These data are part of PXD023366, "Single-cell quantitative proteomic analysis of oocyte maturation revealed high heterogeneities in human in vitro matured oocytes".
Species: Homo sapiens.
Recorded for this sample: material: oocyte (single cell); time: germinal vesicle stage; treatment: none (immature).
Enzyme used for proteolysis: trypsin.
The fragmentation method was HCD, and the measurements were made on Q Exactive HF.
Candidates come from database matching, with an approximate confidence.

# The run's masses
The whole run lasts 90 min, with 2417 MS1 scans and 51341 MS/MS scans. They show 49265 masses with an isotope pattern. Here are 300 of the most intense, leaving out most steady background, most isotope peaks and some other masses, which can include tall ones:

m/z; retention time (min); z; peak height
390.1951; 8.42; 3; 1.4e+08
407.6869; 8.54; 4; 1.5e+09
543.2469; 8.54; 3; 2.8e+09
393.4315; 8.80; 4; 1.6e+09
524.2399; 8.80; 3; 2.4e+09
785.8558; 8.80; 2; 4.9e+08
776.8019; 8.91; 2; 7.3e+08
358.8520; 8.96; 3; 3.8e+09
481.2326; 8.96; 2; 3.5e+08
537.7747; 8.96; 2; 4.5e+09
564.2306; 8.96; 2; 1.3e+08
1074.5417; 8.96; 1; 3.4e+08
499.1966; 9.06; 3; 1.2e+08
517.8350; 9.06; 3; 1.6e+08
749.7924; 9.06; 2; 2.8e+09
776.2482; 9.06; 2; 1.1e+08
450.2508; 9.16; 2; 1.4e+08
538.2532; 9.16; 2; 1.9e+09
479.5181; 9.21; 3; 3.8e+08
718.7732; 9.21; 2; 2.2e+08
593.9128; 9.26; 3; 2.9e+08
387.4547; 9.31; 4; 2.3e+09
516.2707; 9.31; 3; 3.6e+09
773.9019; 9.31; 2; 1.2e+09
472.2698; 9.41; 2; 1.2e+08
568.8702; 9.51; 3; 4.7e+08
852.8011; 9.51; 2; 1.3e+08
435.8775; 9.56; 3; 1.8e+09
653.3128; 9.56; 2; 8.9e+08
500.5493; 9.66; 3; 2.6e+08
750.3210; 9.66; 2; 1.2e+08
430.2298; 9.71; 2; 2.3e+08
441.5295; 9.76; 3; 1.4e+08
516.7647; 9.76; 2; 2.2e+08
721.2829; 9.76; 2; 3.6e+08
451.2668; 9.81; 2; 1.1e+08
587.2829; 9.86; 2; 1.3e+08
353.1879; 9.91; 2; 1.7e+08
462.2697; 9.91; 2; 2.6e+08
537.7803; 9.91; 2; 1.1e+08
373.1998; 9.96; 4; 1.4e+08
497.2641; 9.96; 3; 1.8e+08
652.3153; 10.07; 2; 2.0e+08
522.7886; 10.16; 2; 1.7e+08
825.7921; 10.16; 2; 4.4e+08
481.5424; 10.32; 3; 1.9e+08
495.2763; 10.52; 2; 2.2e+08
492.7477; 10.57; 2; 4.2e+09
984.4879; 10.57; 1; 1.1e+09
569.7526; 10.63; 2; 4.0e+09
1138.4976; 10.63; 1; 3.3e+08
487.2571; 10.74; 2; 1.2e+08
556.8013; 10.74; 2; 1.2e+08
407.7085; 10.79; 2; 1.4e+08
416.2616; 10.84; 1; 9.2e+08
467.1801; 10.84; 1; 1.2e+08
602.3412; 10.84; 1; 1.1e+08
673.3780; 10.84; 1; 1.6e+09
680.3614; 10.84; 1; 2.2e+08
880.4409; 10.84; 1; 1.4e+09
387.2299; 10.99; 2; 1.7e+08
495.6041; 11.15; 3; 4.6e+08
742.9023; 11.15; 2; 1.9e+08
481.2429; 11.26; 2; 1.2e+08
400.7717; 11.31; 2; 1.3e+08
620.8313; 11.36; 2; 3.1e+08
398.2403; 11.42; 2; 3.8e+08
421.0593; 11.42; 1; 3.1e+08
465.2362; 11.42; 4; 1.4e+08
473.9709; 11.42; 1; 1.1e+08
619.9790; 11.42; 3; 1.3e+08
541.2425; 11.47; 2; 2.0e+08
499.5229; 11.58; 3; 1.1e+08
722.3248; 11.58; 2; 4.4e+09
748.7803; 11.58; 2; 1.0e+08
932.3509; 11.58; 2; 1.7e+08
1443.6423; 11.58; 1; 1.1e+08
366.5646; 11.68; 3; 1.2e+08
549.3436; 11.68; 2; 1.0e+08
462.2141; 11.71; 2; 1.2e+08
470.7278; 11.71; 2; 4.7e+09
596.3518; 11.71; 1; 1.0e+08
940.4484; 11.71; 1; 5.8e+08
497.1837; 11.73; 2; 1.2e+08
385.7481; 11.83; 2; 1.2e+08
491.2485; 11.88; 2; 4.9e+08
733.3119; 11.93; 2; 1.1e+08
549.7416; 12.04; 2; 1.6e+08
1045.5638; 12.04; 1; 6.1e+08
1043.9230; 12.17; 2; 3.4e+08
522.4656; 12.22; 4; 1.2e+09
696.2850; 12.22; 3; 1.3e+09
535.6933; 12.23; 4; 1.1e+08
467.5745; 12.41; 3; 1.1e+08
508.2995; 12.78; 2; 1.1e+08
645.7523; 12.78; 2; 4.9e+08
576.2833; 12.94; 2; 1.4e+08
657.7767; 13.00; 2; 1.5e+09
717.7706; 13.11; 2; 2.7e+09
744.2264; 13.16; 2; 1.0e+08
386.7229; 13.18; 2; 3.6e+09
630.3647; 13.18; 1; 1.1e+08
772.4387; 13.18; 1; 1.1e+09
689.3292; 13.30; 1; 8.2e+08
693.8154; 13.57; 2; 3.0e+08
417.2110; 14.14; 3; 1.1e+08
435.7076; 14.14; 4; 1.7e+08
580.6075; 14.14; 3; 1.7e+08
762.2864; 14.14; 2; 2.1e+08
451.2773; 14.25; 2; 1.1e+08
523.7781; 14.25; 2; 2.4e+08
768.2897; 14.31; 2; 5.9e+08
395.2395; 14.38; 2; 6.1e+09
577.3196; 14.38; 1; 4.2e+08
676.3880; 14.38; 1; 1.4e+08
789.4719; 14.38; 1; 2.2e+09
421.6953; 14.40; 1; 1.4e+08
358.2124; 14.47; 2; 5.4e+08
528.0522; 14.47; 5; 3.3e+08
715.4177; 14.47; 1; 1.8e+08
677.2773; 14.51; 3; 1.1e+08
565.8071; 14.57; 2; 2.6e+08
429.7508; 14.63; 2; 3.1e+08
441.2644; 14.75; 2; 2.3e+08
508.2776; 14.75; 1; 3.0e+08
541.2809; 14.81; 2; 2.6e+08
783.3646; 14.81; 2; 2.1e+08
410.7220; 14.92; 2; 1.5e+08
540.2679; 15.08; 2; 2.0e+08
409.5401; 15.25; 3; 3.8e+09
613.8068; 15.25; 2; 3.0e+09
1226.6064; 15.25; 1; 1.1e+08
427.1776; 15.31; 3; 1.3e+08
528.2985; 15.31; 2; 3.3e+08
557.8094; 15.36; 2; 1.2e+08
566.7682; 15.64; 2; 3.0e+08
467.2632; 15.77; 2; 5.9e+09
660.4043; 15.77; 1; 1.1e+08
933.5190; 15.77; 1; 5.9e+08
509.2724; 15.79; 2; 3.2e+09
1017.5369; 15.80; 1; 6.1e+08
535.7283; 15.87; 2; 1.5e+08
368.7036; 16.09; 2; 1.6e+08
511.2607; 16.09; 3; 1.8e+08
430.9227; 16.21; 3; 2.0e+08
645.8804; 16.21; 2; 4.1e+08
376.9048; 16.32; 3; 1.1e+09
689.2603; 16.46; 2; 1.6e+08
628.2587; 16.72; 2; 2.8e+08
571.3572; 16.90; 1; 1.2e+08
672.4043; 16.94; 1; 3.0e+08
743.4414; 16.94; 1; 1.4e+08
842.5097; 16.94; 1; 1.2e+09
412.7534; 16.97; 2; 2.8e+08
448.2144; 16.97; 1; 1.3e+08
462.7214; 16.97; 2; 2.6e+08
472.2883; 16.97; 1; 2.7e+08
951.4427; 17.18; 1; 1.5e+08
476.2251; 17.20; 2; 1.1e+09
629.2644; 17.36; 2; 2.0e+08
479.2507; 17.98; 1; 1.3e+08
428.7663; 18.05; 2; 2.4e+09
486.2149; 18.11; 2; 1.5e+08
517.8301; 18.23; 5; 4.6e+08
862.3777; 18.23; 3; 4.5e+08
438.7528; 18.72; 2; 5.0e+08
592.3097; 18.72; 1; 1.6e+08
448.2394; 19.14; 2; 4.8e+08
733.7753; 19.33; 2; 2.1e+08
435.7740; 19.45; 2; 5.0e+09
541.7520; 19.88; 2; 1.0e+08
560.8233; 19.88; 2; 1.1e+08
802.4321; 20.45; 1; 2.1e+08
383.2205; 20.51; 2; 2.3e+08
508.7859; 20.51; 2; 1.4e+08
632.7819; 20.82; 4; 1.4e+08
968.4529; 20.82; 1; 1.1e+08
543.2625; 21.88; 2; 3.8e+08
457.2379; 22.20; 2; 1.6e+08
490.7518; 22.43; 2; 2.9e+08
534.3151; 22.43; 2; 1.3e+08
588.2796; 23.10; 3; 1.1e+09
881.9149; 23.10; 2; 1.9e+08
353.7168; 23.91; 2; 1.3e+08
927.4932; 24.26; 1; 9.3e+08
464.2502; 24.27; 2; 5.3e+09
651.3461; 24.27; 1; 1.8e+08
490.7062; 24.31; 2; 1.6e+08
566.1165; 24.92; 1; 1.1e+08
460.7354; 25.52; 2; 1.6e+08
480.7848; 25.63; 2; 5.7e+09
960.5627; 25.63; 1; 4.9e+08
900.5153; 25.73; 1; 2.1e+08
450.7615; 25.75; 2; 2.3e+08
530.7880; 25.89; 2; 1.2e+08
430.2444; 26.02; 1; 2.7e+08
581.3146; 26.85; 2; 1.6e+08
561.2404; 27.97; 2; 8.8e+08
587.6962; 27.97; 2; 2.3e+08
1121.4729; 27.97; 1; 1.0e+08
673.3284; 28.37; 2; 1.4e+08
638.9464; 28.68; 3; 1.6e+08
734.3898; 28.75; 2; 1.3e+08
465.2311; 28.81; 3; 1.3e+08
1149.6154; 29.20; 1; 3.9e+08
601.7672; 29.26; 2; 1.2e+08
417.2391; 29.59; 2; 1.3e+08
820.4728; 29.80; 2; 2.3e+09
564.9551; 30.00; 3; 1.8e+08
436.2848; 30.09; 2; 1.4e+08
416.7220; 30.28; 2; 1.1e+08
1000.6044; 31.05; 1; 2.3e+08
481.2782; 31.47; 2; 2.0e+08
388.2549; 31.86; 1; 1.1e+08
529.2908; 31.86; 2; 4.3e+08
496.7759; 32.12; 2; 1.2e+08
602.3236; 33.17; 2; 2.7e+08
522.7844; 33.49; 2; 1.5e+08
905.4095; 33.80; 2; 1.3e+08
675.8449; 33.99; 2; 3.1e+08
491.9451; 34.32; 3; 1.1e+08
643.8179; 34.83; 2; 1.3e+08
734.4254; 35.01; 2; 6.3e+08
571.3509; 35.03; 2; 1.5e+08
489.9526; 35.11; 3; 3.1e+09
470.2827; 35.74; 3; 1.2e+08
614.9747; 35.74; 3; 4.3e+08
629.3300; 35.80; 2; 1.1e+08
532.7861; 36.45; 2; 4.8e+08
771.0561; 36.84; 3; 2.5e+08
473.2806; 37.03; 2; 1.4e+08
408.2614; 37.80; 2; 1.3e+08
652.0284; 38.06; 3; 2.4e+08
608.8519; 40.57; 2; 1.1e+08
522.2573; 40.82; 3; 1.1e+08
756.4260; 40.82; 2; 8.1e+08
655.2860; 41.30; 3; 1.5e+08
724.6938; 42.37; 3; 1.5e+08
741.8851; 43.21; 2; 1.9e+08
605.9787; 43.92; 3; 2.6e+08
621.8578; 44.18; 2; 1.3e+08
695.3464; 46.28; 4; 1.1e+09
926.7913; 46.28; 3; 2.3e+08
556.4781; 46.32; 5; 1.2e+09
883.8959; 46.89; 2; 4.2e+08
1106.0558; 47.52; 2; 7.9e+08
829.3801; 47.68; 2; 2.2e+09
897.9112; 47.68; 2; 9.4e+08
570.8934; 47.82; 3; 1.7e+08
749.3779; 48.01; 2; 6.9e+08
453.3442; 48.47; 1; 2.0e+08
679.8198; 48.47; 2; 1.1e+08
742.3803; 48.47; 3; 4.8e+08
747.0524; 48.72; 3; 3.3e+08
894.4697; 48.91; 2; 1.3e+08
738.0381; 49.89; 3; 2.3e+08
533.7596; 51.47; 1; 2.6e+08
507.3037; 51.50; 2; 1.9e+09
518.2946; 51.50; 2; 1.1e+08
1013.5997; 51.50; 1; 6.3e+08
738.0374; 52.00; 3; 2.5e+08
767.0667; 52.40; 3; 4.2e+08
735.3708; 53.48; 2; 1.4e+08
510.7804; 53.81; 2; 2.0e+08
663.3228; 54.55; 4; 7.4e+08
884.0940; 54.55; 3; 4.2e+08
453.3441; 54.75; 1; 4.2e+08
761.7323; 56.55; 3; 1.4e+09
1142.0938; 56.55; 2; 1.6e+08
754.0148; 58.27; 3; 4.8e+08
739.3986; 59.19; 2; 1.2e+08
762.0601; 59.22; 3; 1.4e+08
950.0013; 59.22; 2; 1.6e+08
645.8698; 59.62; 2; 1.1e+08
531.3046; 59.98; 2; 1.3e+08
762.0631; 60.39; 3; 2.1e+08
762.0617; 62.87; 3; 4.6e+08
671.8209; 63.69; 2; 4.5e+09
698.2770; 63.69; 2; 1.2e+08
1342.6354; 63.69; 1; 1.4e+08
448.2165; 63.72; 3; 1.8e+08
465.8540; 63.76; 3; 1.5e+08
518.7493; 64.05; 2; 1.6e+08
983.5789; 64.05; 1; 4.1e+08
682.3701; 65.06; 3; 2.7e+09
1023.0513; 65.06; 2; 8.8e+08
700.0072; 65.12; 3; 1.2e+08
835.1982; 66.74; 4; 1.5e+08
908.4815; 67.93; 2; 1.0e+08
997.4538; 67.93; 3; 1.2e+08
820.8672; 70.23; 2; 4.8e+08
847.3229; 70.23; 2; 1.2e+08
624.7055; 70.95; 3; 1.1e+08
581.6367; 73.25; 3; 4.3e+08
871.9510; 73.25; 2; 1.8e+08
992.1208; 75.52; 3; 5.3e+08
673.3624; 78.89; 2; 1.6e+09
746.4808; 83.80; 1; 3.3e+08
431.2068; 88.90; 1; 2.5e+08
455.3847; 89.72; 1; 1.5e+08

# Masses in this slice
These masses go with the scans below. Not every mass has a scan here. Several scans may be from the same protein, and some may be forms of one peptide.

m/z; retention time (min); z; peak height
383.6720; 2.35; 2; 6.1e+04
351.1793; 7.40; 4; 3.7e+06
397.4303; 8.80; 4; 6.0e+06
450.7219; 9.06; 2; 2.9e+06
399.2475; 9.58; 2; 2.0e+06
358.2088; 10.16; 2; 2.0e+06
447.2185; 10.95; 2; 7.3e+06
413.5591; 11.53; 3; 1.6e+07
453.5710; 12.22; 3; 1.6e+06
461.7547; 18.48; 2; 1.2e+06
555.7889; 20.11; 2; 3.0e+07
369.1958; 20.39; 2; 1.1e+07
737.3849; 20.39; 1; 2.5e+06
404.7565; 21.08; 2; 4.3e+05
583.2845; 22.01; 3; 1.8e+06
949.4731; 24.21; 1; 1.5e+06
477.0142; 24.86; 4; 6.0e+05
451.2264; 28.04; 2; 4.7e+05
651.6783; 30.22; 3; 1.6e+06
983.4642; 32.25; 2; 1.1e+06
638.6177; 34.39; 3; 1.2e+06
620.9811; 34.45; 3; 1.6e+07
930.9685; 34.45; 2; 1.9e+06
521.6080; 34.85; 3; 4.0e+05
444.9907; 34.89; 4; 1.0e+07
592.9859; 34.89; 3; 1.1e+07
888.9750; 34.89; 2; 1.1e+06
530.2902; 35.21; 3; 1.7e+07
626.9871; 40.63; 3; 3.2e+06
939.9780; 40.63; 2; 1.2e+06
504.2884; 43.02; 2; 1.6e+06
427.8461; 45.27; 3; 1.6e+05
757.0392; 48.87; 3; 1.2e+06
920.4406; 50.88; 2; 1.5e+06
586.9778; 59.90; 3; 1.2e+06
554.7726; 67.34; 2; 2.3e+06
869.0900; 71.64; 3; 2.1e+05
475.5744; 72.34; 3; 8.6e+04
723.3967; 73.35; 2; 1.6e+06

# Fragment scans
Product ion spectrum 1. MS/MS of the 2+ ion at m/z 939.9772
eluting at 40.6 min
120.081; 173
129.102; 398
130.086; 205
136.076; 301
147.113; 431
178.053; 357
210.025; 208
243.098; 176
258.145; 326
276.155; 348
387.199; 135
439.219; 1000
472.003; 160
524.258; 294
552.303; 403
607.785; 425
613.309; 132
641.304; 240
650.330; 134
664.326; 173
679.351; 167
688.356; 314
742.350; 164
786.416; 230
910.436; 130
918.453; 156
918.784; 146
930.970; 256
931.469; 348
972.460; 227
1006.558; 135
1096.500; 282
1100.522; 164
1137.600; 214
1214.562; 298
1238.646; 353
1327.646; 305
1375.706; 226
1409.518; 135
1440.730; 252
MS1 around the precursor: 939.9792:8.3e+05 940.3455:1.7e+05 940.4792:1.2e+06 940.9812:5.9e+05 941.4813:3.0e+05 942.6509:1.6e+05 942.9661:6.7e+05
Peptide call: YGSPVHTMVQNIIYEK
Probability: 99%
Annotated peaks: 129.102 [y1-H2O] | 130.086 [y1-NH3] | 136.076 [Imm-Y] | 147.113 [y1] | 258.145 [y2-H2O] | 276.155 [y2] | 439.219 [y3] | 552.303 [y4] | 607.785 [b11(2+)] | 613.309 [a6] | 641.304 [b6] | 664.326 [b12(2+)] | 679.351 [y11-H2O(2+)] | 688.356 [y11(2+)] | 742.350 [b7] | 786.416 [y13(2+)] | 930.970 [precursor-H2O(2+)] | 931.469 [precursor-NH3(2+)] | 972.460 [b9] | 1006.558 [y8] | 1100.522 [b10] | 1137.600 [y9] | 1214.562 [b11] | 1238.646 [y10] | 1327.646 [b12] | 1375.706 [y11] | 1440.730 [b13]

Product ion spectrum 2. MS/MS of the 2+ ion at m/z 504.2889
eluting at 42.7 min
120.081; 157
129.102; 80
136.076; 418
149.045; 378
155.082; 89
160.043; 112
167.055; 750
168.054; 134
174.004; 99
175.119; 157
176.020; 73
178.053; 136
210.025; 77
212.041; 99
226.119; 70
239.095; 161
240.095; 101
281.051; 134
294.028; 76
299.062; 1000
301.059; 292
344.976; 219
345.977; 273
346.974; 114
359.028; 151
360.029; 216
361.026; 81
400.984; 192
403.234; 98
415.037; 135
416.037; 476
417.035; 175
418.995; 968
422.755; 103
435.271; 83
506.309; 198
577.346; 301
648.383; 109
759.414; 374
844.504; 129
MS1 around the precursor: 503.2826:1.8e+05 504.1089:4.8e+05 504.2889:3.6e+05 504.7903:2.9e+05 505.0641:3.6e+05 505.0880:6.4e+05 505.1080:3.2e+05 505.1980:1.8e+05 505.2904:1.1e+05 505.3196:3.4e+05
Peptide call: IALQFPYR
Probability: 50%
Annotated peaks: 120.081 [Imm-F] | 136.076 [Imm-Y] | 175.119 [y1]

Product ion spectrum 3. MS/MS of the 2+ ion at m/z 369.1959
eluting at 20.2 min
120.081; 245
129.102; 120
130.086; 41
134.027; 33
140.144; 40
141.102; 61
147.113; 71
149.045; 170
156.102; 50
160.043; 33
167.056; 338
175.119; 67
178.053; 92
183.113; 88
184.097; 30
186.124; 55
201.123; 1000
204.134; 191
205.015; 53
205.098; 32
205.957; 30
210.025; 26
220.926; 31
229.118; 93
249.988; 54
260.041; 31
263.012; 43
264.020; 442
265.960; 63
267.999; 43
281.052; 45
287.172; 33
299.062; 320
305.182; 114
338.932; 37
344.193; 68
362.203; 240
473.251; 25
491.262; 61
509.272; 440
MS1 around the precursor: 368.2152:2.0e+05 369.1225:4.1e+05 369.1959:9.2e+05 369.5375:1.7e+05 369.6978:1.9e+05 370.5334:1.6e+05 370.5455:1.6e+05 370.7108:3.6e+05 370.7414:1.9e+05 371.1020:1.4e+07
Peptide call: DLFGTGK
Probability: 99%
Annotated peaks: 120.081 [Imm-F] | 129.102 [y1-H2O] | 130.086 [y1-NH3] | 147.113 [y1] | 186.124 [y2-H2O] | 201.123 [a2] | 204.134 [y2] | 205.098 [int(FG)] | 229.118 [b2] | 287.172 [y3-H2O] | 305.182 [y3] | 344.193 [y4-H2O] | 362.203 [y4] | 491.262 [y5-H2O] | 509.272 [y5]

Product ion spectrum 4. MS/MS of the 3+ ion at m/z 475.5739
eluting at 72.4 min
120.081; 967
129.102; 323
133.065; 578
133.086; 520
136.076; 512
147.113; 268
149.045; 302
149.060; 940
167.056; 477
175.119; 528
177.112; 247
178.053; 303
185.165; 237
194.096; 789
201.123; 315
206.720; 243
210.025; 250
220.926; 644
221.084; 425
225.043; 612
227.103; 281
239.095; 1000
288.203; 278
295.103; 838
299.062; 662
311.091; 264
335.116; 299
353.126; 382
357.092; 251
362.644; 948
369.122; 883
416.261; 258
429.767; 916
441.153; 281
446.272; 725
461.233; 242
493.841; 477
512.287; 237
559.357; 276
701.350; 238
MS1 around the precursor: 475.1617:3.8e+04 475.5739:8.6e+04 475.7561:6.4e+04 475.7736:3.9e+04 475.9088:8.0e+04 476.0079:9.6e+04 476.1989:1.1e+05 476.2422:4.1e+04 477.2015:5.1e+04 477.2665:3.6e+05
Peptide call: TGEAIVDAALSALR plus a calcium ion in place of two protons (+37.947 Da), site not determined
Probability: 40%
Annotated peaks: 175.119 [y1] | 288.203 [y2] | 446.272 [y4] | 559.357 [y5]

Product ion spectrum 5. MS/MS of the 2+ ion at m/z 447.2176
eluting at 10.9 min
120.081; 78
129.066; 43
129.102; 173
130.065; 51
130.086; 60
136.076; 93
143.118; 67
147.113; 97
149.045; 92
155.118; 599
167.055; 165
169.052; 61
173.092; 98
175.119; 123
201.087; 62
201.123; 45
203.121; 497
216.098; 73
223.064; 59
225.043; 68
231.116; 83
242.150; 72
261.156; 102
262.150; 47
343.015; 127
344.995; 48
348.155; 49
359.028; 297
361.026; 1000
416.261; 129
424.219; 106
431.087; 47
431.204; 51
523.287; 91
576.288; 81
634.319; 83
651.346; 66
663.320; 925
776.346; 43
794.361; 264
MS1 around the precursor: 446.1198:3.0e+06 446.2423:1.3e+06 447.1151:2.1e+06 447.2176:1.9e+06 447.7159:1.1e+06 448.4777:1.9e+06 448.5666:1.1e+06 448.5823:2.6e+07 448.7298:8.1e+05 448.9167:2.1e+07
Peptide call: VMSQWSR
Probability: 99%
Annotated peaks: 175.119 [y1] | 203.121 [a2] | 231.116 [b2] | 262.150 [y2] | 431.204 [y3-NH3] | 576.288 [y4] | 663.320 [y5] | 776.346 [y6-H2O] | 794.361 [y6]

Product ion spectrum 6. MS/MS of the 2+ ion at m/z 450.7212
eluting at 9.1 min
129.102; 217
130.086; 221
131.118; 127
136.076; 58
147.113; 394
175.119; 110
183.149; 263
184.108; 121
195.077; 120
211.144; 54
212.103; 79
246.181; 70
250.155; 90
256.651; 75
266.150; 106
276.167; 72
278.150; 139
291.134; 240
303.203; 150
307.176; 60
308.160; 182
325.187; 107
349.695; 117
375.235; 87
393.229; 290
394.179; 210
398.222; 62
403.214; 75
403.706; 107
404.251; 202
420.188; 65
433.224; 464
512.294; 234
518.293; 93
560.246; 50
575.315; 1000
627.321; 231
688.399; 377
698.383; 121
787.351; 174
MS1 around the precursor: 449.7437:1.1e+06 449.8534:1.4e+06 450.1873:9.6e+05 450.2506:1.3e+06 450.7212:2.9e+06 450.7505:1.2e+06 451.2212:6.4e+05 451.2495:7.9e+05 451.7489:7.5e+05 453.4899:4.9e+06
Peptide call: LC[+57.0215]DHVTR
Probability: 99%
Annotated peaks: 175.119 [y1] | 256.651 [y4(2+)] | 276.167 [y2] | 375.235 [y3] | 394.179 [y6(2+)] | 512.294 [y4] | 627.321 [y5] | 787.351 [y6]

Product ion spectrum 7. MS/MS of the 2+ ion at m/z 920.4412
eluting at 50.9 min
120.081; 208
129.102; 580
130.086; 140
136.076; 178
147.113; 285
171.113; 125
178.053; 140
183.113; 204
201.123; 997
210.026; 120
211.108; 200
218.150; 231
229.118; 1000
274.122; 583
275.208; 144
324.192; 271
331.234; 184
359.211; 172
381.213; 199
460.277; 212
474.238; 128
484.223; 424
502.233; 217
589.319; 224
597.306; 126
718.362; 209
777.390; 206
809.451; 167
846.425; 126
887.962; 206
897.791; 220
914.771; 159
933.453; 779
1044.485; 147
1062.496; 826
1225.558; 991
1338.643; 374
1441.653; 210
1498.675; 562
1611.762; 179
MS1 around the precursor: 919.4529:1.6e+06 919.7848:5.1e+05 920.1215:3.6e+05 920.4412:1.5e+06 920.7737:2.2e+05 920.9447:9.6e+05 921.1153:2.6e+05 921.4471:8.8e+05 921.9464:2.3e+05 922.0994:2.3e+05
Peptide call: EVLGCLYESQEEELAK
Probability: 99%
Annotated peaks: 129.102 [y1-H2O] | 130.086 [y1-NH3] | 136.076 [Imm-Y] | 147.113 [y1] | 171.113 [int(LG)] | 201.123 [a2] | 211.108 [b2-H2O] | 218.150 [y2] | 229.118 [b2] | 274.122 [int(LGC)] | 324.192 [b3-H2O] | 331.234 [y3] | 381.213 [b4-H2O] | 460.277 [y4] | 474.238 [a5] | 484.223 [b5-H2O] | 502.233 [b5] | 589.319 [y5] | 597.306 [b6-H2O] | 718.362 [y6] | 846.425 [y7] | 933.453 [y8] | 1044.485 [y9-H2O] | 1062.496 [y9] | 1225.558 [y10] | 1338.643 [y11] | 1441.653 [y12] | 1498.675 [y13] | 1611.762 [y14]

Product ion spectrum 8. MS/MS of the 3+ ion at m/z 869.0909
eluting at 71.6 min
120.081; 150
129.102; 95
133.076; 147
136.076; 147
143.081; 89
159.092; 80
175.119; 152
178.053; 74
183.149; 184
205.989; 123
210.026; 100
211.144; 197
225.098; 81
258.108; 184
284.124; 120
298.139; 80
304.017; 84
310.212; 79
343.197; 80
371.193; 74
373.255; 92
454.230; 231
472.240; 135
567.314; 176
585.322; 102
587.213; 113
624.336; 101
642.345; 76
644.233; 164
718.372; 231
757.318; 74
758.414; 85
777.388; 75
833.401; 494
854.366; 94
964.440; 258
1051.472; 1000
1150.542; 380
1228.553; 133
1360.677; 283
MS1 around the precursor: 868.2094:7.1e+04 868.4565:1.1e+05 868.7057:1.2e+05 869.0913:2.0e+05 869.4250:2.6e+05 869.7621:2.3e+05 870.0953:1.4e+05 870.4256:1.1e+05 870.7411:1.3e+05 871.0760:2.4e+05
Peptide call: AADLTLGP[+15.9949]EAC[+57.0215]EPLVSMDTEDVVR picked at isotope +1
Probability: 75%
Other candidates: AADLTLGPEAC[+57.0215]EP[+15.9949]LVSMDTEDVVR picked at isotope +1 (prob. 15%)
The peaks do not settle the modification site.
Annotated peaks, assuming the first: 143.081 [b2] | 175.119 [y1] | 183.149 [int(PL-CO)] | 211.144 [int(PL)] | 258.108 [b3] | 310.212 [int(PLV)] | 343.197 [a4] | 371.193 [b4] | 373.255 [y3] | 454.230 [b5-H2O] | 472.240 [b5] | 567.314 [b6-H2O] | 585.322 [b6] | 624.336 [b7-H2O] | 642.345 [b7] | 718.372 [y6] | 833.401 [y7] | 964.440 [y8] | 1051.472 [y9] | 1150.542 [y10] | 1360.677 [y12]

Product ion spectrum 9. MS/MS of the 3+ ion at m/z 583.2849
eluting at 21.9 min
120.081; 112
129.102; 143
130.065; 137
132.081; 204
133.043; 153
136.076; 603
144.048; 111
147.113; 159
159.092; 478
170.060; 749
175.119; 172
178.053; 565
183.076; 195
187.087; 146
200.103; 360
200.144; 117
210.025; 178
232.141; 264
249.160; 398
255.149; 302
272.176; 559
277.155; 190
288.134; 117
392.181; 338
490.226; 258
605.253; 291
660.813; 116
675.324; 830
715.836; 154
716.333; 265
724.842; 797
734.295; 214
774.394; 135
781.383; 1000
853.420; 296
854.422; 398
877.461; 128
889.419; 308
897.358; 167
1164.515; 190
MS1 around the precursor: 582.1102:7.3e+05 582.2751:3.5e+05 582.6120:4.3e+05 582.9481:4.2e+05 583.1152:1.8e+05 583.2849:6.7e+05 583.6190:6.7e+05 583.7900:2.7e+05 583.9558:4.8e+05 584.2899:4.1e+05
Peptide call: WIQRPGIYEDEEGR
Probability: 99%
Annotated peaks: 136.076 [Imm-Y] | 159.092 [Imm-W] | 175.119 [y1] | 232.141 [y2] | 249.160 [int(IY-CO)] | 272.176 [a2] | 277.155 [int(IY)] | 490.226 [y4] | 605.253 [y5] | 660.813 [y11(2+)] | 715.836 [y12-H2O(2+)] | 716.333 [y12-NH3(2+)] | 724.842 [y12(2+)] | 734.295 [y6] | 781.383 [y13(2+)] | 897.358 [y7] | 1164.515 [y10]

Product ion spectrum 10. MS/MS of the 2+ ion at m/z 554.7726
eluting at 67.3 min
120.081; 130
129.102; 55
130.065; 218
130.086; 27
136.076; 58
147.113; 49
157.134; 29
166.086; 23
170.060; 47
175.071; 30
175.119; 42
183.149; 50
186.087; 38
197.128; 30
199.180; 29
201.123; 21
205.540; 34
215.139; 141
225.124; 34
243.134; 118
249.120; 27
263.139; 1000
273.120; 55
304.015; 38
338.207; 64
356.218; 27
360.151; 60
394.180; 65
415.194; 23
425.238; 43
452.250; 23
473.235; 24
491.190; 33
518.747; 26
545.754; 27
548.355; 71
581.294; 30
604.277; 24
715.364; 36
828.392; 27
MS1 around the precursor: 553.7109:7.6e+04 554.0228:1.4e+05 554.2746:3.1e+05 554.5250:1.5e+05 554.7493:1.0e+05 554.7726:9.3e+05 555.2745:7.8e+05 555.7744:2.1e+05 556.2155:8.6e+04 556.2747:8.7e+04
Peptide call: ELLSSGQMPF
Probability: 99%
Annotated peaks: 120.081 [Imm-F] | 166.086 [y1] | 175.071 [int(SS)] | 186.087 [int(GQ)] | 201.123 [int(LS)] | 215.139 [a2] | 225.124 [b2-H2O] | 243.134 [b2] | 263.139 [y2] | 273.120 [int(SGQ)] | 338.207 [b3-H2O] | 356.218 [b3] | 360.151 [int(SSGQ)] | 394.180 [y3] | 425.238 [b4-H2O] | 715.364 [b7] | 828.392 [b8-H2O]

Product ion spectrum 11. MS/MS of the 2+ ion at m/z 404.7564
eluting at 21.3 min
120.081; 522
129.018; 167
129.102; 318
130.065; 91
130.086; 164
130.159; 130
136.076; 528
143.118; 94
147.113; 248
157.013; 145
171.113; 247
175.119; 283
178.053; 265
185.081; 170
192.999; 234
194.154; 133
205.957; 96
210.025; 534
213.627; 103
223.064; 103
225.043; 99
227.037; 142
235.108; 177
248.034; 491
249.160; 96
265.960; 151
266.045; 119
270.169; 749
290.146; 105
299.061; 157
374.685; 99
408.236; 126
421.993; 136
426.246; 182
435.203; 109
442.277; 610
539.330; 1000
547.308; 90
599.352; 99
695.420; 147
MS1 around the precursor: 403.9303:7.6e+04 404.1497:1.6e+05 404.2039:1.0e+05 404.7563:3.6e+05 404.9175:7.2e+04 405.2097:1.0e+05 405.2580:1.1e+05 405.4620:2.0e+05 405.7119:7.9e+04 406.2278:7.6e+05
Peptide call: LGVPPGRL
Probability: 95%
Annotated peaks: 143.118 [a2] | 171.113 [b2] | 270.169 [y5(2+)] | 408.236 [int(PPGR)] | 442.277 [y4] | 539.330 [y5] | 695.420 [y7]

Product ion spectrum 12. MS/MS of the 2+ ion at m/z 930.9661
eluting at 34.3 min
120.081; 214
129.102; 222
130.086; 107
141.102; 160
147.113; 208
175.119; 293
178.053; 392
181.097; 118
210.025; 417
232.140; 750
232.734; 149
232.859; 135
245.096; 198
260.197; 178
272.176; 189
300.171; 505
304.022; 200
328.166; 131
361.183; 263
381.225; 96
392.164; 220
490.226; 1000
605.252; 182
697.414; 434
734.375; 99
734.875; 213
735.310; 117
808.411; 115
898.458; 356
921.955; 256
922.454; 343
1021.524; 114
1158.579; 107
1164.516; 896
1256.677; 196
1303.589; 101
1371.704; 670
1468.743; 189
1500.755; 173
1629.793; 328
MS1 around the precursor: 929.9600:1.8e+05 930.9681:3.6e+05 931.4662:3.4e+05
Relative to scan 9, this peptide measures about 113.08 Da heavier. Recurring here: that scan's y1, y2, y4, y5 and y10.
Peptide call: LWIQRPGIYEDEEGR
Probability: 99%
Annotated peaks: 175.119 [y1] | 232.140 [y2] | 272.176 [a2] | 300.171 [b2] | 361.183 [y3] | 490.226 [y4] | 605.252 [y5] | 697.414 [b5] | 921.955 [precursor-H2O(2+)] | 922.454 [precursor-NH3(2+)] | 1164.516 [y10] | 1256.677 [b10] | 1303.589 [y11-NH3] | 1371.704 [b11] | 1500.755 [b12] | 1629.793 [b13]

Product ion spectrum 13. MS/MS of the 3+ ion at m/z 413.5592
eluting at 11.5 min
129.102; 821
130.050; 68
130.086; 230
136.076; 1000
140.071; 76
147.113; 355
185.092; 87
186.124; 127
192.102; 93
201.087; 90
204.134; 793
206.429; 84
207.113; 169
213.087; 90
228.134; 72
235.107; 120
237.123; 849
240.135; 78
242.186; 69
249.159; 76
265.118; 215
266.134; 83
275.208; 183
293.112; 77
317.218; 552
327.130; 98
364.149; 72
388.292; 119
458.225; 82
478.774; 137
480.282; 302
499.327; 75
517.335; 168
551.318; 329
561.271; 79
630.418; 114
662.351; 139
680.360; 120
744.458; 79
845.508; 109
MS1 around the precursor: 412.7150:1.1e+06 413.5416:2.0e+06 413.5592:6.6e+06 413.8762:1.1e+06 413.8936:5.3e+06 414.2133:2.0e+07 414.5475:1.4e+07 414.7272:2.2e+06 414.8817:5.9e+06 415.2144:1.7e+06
Peptide call: TYETNLEIKK
Probability: 99%
Annotated peaks: 129.102 [y1-H2O] | 130.086 [y1-NH3] | 136.076 [Imm-Y] | 147.113 [y1] | 228.134 [int(NL)] | 237.123 [a2] | 242.186 [int(IK)] | 265.118 [b2] | 275.208 [y2] | 293.112 [int(YE)] | 388.292 [y3] | 458.225 [int(ETNL)] | 478.774 [y8-H2O(2+)] | 499.327 [y4-H2O] | 517.335 [y4] | 630.418 [y5] | 744.458 [y6] | 845.508 [y7]
Another precursor seems to contribute: MKETAEAYLGK [z=3] - 204.134 [y2] | 317.218 [y3] | 480.282 [y4] | 551.318 [y5] | 561.271 [b5] | 680.360 [y6]

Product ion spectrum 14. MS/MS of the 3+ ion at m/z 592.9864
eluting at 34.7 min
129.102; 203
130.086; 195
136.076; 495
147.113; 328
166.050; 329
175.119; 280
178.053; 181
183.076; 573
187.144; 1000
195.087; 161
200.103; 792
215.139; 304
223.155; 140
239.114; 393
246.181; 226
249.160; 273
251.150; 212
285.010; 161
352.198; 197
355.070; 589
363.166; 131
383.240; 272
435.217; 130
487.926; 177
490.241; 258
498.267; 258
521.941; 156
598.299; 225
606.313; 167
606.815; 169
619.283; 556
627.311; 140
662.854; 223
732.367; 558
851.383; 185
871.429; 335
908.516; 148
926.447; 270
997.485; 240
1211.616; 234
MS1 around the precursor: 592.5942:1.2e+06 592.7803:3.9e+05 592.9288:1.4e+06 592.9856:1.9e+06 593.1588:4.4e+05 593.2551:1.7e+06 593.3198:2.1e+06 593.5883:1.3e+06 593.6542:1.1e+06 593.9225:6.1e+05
Peptide call: TLTHLTLAGHIEWER
Probability: 99%
Annotated peaks: 175.119 [y1] | 187.144 [a2] | 215.139 [b2] | 352.198 [int(LTH)] | 435.217 [y6(2+)] | 487.926 [y12(3+)] | 490.241 [y3] | 606.313 [y10(2+)] | 606.815 [y10(2+)+i] | 619.283 [y4] | 662.854 [y11(2+)] | 732.367 [y5] | 908.516 [b9] | 926.447 [y7] | 997.485 [y8] | 1211.616 [y10]

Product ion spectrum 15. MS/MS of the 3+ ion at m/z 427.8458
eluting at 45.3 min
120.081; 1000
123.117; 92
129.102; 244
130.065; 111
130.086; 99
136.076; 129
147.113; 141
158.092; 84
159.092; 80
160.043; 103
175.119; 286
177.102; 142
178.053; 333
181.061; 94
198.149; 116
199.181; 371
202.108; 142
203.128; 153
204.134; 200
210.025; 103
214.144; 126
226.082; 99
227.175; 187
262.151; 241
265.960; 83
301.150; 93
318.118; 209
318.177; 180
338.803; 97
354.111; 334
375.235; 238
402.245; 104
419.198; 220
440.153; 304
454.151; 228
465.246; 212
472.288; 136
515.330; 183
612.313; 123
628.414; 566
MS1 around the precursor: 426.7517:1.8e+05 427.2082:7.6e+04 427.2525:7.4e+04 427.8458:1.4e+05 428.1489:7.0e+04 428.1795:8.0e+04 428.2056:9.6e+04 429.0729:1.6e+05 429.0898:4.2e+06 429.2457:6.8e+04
Peptide call: GFWYDAEISR with a calcium ion in place of two protons (+37.947 Da) (unlocalised)
Probability: 40%
Annotated peaks: 120.081 [Imm-F] | 136.076 [Imm-Y] | 158.092 [y1-NH3] | 159.092 [Imm-W] | 175.119 [y1] | 177.102 [a2] | 262.151 [y2] | 375.235 [y3]

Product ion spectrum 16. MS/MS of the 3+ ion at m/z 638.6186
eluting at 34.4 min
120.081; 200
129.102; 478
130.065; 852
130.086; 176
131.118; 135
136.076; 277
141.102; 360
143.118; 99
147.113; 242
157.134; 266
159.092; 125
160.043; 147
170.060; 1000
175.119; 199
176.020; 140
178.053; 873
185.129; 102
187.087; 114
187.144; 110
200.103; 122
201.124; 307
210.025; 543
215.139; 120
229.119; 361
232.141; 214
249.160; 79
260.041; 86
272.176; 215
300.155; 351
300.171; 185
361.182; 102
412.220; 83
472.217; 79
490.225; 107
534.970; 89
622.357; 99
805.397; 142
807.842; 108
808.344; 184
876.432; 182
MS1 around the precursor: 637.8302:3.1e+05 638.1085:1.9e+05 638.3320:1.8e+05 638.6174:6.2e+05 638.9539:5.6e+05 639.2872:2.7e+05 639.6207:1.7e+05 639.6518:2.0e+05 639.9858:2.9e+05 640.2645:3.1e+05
Peptide call: LWIQRPGIYEDEEGR + an iron(III) ion in place of three protons (+52.911 Da) (site open)
Probability: 40%
Annotated peaks: 136.076 [Imm-Y] | 159.092 [Imm-W] | 175.119 [y1] | 232.141 [y2] | 272.176 [a2] | 300.171 [b2] | 361.182 [y3] | 472.217 [y4-H2O] | 490.225 [y4] | 807.842 [y13(2+)] | 808.344 [y13(2+)+i]

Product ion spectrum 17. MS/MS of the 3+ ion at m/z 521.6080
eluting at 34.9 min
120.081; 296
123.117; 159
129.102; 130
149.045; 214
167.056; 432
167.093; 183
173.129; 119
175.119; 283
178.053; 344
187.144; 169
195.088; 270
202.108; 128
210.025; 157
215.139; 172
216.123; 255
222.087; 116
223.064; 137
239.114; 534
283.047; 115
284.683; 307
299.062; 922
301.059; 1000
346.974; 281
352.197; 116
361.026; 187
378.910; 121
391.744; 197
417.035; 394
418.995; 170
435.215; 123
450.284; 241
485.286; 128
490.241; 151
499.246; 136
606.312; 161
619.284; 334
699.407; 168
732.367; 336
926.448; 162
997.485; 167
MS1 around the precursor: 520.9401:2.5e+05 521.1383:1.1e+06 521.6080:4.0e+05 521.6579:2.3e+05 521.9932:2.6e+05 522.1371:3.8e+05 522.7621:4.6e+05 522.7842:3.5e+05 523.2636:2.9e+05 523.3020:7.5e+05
Against scan 14, the neutral mass is about 214.14 Da lighter. The peaks in common include scan 14's y1, y3, y4, y5, y6(2+), y7, y8 and y10(2+).
Peptide call: THLTLAGHIEWER
Probability: 99%
Annotated peaks: 175.119 [y1] | 239.114 [b2] | 352.197 [b3] | 435.215 [y6(2+)] | 490.241 [y3] | 499.246 [y8(2+)] | 606.312 [y10(2+)] | 619.284 [y4] | 732.367 [y5] | 926.448 [y7] | 997.485 [y8]

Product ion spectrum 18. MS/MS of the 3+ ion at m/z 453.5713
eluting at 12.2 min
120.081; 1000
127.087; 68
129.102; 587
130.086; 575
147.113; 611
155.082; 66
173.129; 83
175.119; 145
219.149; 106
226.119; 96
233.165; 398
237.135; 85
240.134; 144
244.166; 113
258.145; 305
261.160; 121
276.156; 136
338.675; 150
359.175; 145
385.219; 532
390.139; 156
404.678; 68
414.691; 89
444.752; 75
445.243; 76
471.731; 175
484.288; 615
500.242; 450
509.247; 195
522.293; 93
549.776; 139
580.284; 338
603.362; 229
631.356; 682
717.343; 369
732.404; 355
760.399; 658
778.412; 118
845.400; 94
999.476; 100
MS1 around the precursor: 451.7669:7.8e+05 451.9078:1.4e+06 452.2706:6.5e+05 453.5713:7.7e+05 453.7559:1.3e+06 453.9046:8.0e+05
Peptide call: IFVGPQHAGNYR
Probability: 99%
Annotated peaks: 120.081 [Imm-F] | 175.119 [y1] | 233.165 [a2] | 261.160 [b2] | 359.175 [y6(2+)] | 414.691 [y7-NH3(2+)] | 471.731 [y8(2+)] | 500.242 [y9(2+)] | 509.247 [y4] | 549.776 [y10(2+)] | 580.284 [y5] | 717.343 [y6] | 845.400 [y7] | 999.476 [y9]

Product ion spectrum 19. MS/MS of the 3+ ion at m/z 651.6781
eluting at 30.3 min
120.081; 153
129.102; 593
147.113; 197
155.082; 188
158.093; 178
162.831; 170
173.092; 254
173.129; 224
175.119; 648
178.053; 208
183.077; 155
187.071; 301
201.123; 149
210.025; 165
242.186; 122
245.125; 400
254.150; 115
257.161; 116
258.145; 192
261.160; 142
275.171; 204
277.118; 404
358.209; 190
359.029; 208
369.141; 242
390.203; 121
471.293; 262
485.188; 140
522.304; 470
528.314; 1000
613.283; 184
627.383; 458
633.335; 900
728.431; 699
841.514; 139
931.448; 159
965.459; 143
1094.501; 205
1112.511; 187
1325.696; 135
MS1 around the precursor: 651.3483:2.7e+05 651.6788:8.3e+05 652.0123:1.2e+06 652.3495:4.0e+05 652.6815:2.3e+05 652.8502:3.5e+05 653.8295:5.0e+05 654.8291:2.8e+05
Peptide call: EAGELKPEEEITVGPVQK
Probability: 90%
Annotated peaks: 129.102 [y1-H2O] | 147.113 [y1] | 155.082 [int(GP)] | 173.092 [a2] | 173.129 [int(TV-CO)] | 183.077 [b2-H2O] | 187.071 [int(GE)] | 201.123 [int(TV)] | 242.186 [int(LK)] | 254.150 [int(VGP)] | 257.161 [y2-H2O] | 258.145 [y2-NH3] | 275.171 [y2] | 369.141 [b4-H2O] | 471.293 [y4] | 485.188 [int(PEEE)] | 528.314 [y5] | 627.383 [y6] | 728.431 [y7] | 841.514 [y8] | 965.459 [b9-H2O] | 1094.501 [b10-H2O] | 1112.511 [b10] | 1325.696 [y12]

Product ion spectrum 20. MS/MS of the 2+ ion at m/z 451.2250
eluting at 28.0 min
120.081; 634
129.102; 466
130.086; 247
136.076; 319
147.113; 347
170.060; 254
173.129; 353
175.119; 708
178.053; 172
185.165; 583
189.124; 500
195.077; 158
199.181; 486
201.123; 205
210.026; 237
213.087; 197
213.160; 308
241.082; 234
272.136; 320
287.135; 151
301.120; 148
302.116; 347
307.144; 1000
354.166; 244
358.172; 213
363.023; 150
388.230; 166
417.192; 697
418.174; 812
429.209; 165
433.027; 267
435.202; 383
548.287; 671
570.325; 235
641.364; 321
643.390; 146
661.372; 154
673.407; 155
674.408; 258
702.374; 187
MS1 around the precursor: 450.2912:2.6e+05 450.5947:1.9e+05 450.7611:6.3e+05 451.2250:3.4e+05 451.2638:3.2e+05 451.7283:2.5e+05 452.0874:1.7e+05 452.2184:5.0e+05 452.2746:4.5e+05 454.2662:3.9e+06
Peptide call: [-17.0265]-QELLQC[+57.0215]K
Probability: 99%
Annotated peaks: 129.102 [y1-H2O] | 130.086 [y1-NH3] | 147.113 [y1] | 213.087 [a2] | 241.082 [b2] | 307.144 [y2] | 354.166 [b3] | 417.192 [y3-H2O] | 418.174 [y3-NH3] | 435.202 [y3] | 548.287 [y4] | 661.372 [y5]

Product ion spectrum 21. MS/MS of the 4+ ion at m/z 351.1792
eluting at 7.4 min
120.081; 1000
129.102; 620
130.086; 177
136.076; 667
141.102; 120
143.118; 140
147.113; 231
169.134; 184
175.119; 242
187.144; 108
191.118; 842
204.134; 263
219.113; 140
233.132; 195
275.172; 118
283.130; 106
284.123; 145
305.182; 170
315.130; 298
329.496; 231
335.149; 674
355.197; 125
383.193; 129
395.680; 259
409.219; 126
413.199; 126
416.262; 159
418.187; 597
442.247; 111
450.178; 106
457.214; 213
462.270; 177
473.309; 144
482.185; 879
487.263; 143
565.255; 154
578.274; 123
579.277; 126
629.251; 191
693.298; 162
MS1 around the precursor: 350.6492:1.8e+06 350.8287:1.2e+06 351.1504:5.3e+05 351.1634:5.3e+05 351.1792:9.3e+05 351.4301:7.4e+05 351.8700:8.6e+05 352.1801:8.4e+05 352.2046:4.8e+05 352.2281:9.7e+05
Peptide call: not identified

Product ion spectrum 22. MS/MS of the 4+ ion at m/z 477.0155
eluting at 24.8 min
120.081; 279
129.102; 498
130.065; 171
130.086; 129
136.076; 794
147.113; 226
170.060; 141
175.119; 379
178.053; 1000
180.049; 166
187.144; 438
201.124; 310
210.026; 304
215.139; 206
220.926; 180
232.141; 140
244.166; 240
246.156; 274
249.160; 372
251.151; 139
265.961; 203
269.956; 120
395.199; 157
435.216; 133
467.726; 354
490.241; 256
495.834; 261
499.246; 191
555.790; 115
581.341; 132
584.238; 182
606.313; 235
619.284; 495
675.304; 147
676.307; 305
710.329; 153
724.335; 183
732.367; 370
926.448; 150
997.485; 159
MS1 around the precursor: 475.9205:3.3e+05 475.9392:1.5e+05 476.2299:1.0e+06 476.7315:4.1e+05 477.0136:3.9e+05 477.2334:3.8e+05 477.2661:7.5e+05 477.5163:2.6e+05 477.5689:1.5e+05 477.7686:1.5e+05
Relative to scan 14, the neutral mass is about 128.10 Da heavier. Shared peaks include scan 14's y1, y3, y4, y5, y6(2+), y7, y8 and y10(2+).
Peptide call: KTLTHLTLAGHIEWER
Probability: 99%
Annotated peaks: 175.119 [y1] | 435.216 [y6(2+)] | 490.241 [y3] | 499.246 [y8(2+)] | 555.790 [y9(2+)] | 581.341 [b5] | 606.313 [y10(2+)] | 619.284 [y4] | 732.367 [y5] | 926.448 [y7] | 997.485 [y8]

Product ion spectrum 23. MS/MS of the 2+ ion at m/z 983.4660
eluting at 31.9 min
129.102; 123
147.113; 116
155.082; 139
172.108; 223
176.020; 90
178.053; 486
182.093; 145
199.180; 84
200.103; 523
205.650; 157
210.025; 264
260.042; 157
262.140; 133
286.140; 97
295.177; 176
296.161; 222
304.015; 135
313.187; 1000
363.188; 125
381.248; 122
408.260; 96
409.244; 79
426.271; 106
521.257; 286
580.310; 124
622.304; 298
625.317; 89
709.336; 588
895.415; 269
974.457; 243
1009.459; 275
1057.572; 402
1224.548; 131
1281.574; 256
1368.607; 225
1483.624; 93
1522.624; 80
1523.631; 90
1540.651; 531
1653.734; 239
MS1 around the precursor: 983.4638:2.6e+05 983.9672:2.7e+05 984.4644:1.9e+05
Peptide call: QALLGDSGSQNWSTGTTDK
Probability: 99%
Annotated peaks: 129.102 [y1-H2O] | 147.113 [y1] | 172.108 [a2] | 182.093 [b2-H2O] | 200.103 [b2] | 262.140 [y2] | 286.140 [int(LGD)] | 295.177 [b3-H2O] | 296.161 [b3-NH3] | 313.187 [b3] | 363.188 [y3] | 408.260 [b4-H2O] | 409.244 [b4-NH3] | 426.271 [b4] | 521.257 [y5] | 580.310 [b6-H2O] | 622.304 [y6] | 709.336 [y7] | 895.415 [y8] | 974.457 [precursor-H2O(2+)] | 1009.459 [y9] | 1224.548 [y11] | 1281.574 [y12] | 1368.607 [y13] | 1483.624 [y14] | 1523.631 [y15-NH3] | 1540.651 [y15] | 1653.734 [y16]

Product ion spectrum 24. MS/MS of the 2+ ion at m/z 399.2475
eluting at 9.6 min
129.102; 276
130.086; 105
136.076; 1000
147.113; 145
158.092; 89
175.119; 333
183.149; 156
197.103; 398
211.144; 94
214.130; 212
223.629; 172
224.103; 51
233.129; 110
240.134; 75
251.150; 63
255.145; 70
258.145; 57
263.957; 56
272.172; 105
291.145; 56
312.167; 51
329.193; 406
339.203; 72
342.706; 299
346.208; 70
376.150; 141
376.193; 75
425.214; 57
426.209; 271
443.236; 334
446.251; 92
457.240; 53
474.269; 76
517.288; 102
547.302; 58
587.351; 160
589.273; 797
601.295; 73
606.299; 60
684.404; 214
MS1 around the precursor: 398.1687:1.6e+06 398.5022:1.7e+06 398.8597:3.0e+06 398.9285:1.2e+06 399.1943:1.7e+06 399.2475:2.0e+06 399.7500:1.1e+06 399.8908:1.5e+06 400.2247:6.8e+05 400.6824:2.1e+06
Peptide call: IPLQAQK
Probability: 99%
Annotated peaks: 129.102 [y1-H2O] | 130.086 [y1-NH3] | 147.113 [y1] | 183.149 [a2] | 211.144 [b2] | 258.145 [y2-NH3] | 339.203 [int(PLQ)] | 342.706 [y6(2+)] | 346.208 [y3] | 457.240 [y4-NH3] | 474.269 [y4] | 587.351 [y5] | 684.404 [y6]
Another precursor seems to contribute: GRPYDYNGPR [z=3] - 175.119 [y1] | 214.130 [b2] | 272.172 [y2] | 329.193 [y3] | 443.236 [y4] | 589.273 [b5] | 606.299 [y5]

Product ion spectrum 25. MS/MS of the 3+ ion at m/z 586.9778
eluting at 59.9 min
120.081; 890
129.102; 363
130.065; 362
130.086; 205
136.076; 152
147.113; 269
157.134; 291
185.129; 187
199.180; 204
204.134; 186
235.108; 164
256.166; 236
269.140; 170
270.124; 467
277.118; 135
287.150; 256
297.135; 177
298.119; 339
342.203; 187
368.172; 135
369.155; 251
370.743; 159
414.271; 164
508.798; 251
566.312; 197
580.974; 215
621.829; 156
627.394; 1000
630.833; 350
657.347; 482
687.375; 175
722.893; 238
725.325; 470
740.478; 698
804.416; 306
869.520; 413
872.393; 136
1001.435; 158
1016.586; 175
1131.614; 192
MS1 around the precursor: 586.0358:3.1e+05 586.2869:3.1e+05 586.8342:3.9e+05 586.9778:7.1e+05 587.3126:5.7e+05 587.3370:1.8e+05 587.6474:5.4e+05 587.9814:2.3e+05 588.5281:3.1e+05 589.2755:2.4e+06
Peptide call: QWALEDFEIGRPLGK
Probability: 99%
Annotated peaks: 120.081 [Imm-F] | 129.102 [y1-H2O] | 130.086 [y1-NH3] | 147.113 [y1] | 157.134 [int(AL-CO)] | 185.129 [int(AL)] | 204.134 [y2] | 277.118 [int(FE)] | 287.150 [a2] | 297.135 [b2-H2O] | 298.119 [b2-NH3] | 368.172 [b3-H2O] | 369.155 [b3-NH3] | 370.743 [y7(2+)] | 414.271 [y4] | 508.798 [y9(2+)] | 566.312 [y10(2+)] | 580.974 [precursor-H2O(3+)] | 621.829 [y11-H2O(2+)] | 627.394 [y6] | 630.833 [y11(2+)] | 687.375 [y12(2+)] | 722.893 [y13(2+)] | 725.325 [b6-H2O] | 740.478 [y7] | 869.520 [y8] | 872.393 [b7-H2O] | 1001.435 [b8-H2O] | 1016.586 [y9] | 1131.614 [y10]

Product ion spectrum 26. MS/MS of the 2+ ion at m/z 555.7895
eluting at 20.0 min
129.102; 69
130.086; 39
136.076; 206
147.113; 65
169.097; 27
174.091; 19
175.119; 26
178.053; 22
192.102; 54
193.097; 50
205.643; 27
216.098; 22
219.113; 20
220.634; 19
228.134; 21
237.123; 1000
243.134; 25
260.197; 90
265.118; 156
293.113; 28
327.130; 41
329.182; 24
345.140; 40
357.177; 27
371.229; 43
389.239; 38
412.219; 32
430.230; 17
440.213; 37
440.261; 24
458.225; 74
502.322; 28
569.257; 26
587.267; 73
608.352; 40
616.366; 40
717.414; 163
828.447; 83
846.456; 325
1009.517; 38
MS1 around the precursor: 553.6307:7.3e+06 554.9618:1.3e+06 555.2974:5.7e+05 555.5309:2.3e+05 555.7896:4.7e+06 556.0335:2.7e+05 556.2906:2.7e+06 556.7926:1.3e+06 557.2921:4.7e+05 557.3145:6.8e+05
Relative to scan 13, this peptide measures about 128.09 Da lighter. Recurring here: that scan's b2 and y1. Shifted by that mass: scan 13's y3 to 260.197 (y2 here), y4 to 389.239 (y3 here), y5 to 502.322 (y4 here), y6 to 616.366 (y5 here), y7 to 717.414 (y6 here).
Peptide call: TYETNLEIK
Probability: 99%
Annotated peaks: 129.102 [y1-H2O] | 130.086 [y1-NH3] | 136.076 [Imm-Y] | 147.113 [y1] | 216.098 [int(TN)] | 228.134 [int(NL)] | 237.123 [a2] | 243.134 [int(LE)] | 260.197 [y2] | 265.118 [b2] | 293.113 [int(YE)] | 327.130 [int(ETN-H2O)] | 329.182 [int(TNL)] | 345.140 [int(ETN)] | 357.177 [int(NLE)] | 371.229 [y3-H2O] | 389.239 [y3] | 458.225 [int(ETNL)] | 502.322 [y4] | 616.366 [y5] | 717.414 [y6] | 828.447 [y7-H2O] | 846.456 [y7] | 1009.517 [y8]

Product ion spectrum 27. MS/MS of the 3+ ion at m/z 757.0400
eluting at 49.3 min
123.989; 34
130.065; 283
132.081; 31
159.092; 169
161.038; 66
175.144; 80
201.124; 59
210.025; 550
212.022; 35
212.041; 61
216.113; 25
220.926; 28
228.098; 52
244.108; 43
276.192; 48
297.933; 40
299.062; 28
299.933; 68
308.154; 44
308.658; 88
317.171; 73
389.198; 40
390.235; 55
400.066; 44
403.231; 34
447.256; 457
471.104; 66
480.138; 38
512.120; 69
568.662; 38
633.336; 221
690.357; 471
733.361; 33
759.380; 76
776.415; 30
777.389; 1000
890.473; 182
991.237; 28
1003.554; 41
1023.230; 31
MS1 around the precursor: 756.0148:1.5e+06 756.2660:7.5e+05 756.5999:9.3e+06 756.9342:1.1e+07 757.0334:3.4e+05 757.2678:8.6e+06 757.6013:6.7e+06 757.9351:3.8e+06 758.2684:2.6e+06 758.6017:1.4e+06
Peptide call: unidentified

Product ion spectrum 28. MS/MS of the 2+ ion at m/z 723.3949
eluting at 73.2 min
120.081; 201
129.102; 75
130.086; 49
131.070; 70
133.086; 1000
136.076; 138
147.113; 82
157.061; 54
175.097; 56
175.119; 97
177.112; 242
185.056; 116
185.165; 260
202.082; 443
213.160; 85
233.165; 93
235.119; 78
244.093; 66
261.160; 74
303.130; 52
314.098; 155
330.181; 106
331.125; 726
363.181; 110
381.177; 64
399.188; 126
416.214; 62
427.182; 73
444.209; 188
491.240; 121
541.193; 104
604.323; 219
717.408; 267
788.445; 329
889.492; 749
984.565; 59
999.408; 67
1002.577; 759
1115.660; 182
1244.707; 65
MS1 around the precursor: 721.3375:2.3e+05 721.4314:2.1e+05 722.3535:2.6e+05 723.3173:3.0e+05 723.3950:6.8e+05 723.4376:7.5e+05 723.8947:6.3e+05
Peptide call: SNEILTAIIQGMR
Probability: 99%
Annotated peaks: 175.119 [y1] | 185.056 [b2-NH3] | 202.082 [b2] | 244.093 [int(NE)] | 303.130 [a3] | 314.098 [b3-NH3] | 331.125 [b3] | 363.181 [y3] | 416.214 [a4] | 427.182 [b4-NH3] | 444.209 [b4] | 491.240 [y4] | 604.323 [y5] | 717.408 [y6] | 788.445 [y7] | 889.492 [y8] | 984.565 [y9-H2O] | 1002.577 [y9] | 1115.660 [y10] | 1244.707 [y11]

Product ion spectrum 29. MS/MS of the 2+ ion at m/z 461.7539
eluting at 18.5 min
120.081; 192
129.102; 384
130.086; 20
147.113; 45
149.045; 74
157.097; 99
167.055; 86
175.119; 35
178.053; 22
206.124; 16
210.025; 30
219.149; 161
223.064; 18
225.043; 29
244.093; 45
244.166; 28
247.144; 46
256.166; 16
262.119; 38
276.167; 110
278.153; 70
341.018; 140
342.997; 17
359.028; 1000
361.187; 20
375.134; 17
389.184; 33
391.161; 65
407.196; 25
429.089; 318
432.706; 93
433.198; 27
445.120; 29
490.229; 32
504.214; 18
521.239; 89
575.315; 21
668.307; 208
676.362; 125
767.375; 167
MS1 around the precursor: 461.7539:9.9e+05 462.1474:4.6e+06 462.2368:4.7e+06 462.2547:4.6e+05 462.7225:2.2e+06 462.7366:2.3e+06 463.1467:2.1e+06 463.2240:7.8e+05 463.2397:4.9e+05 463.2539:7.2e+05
Peptide call: FVTAIDTR
Probability: 55%
Annotated peaks: 120.081 [Imm-F] | 175.119 [y1] | 219.149 [a2] | 247.144 [b2] | 276.167 [y2] | 575.315 [y5] | 676.362 [y6]

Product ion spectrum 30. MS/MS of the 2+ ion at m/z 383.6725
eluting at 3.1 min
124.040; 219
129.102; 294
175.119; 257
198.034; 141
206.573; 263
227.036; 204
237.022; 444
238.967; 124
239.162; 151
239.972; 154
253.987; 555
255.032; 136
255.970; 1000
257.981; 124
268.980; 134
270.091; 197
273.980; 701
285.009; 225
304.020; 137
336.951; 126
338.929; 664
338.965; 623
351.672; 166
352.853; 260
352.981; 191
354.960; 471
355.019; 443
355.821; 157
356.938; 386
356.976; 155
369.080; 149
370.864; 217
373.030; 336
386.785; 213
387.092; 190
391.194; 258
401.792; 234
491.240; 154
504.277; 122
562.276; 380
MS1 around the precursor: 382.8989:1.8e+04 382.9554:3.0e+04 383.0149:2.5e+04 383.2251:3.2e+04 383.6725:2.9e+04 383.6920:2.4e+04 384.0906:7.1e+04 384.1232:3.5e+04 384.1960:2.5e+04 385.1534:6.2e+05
Peptide call: GM[+15.9949]AC[+57.0215]VGR
Probability: 90%
Annotated peaks: 175.119 [y1] | 351.672 [precursor-CH4SO(2+)] | 491.240 [y4] | 562.276 [y5]

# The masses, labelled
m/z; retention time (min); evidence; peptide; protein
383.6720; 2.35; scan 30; GM[+15.9949]AC[+57.0215]VGR; UHRF1 (or a close relative)
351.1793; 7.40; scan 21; unknown; -
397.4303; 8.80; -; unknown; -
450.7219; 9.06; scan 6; LC[+57.0215]DHVTR; NLRP7
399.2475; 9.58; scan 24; IPLQAQK; AURKA
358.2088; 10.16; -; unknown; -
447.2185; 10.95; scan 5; VMSQWSR; ZP3
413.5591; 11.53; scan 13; TYETNLEIKK; NLRP7
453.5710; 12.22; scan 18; IFVGPQHAGNYR; A1BG
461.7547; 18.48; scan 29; FVTAIDTR (uncertain); TLE7, if the peptide is right
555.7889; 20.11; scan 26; TYETNLEIK; NLRP7
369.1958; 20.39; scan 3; DLFGTGK; ZP3
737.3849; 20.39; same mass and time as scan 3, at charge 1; DLFGTGK; ZP3
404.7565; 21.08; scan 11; LGVPPGRL; TCL1B
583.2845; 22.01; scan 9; WIQRPGIYEDEEGR; TCL1B
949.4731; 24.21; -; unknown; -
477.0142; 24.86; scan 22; KTLTHLTLAGHIEWER; NLRP7
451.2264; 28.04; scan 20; [-17.0265]-QELLQC[+57.0215]K; NLRP7
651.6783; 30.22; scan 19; EAGELKPEEEITVGPVQK; COPB1
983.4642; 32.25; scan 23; QALLGDSGSQNWSTGTTDK; STX6
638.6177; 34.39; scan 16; LWIQRPGIYEDEEGR, carrying an iron(III) ion in place of three protons (+52.911 Da) at an undetermined site (only a guess); TCL1B, if the peptide is right
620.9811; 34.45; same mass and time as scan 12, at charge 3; LWIQRPGIYEDEEGR; TCL1B
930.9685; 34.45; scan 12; LWIQRPGIYEDEEGR; TCL1B
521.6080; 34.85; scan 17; THLTLAGHIEWER; NLRP7
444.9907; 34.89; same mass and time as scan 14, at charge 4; TLTHLTLAGHIEWER; NLRP7
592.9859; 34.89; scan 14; TLTHLTLAGHIEWER; NLRP7
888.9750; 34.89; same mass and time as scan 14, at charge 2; TLTHLTLAGHIEWER; NLRP7
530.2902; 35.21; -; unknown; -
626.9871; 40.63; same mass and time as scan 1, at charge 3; YGSPVHTMVQNIIYEK; GDF9
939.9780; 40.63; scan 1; YGSPVHTMVQNIIYEK; GDF9
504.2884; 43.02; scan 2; IALQFPYR (uncertain); KDM1B, if the peptide is right
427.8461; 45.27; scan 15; GFWYDAEISR + a calcium ion in place of two protons (+37.947 Da) (site open) (only a guess); UHRF1, if the peptide is right
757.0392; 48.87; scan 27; unknown; -
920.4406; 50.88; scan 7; EVLGCLYESQEEELAK; NLRP7
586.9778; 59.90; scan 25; QWALEDFEIGRPLGK; AURKA
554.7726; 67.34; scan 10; ELLSSGQMPF; TCL1B
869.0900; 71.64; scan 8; AADLTLGP[+15.9949]EAC[+57.0215]EPLVSMDTEDVVR picked at isotope +1 (site uncertain); ZP3
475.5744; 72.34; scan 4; TGEAIVDAALSALR, carrying a calcium ion in place of two protons (+37.947 Da) at an undetermined site (only a guess); PDIA6, if the peptide is right
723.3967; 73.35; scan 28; SNEILTAIIQGMR; KPNB1

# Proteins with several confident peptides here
- Scans 3, 5 and 8: 3 peptides of Zona pellucida sperm-binding protein 3 (ZP3, P21754). These scans cover residues 58-64, 68-91 and 339-345 of its 424 residues.
- Scans 6, 7, 13, 14, 17, 20, 22 and 26: 8 peptides of NACHT, LRR and PYD domains-containing protein 7 (NLRP7, Q8WX94). These scans cover residues 548-554, 570-585, 695-701, 731-746 and 940-949 of its 980 residues.
- Scans 9, 10, 11 and 12: 4 peptides of T-cell leukemia/lymphoma protein 1B (TCL1B, O95988). These scans cover residues 9-30 and 72-81 of its 128 residues. Scan 16 may belong here too.
- Scans 24 and 25: 2 peptides of Aurora kinase A (AURKA, O14965). These scans cover residues 57-63 and 127-141 of its 403 residues.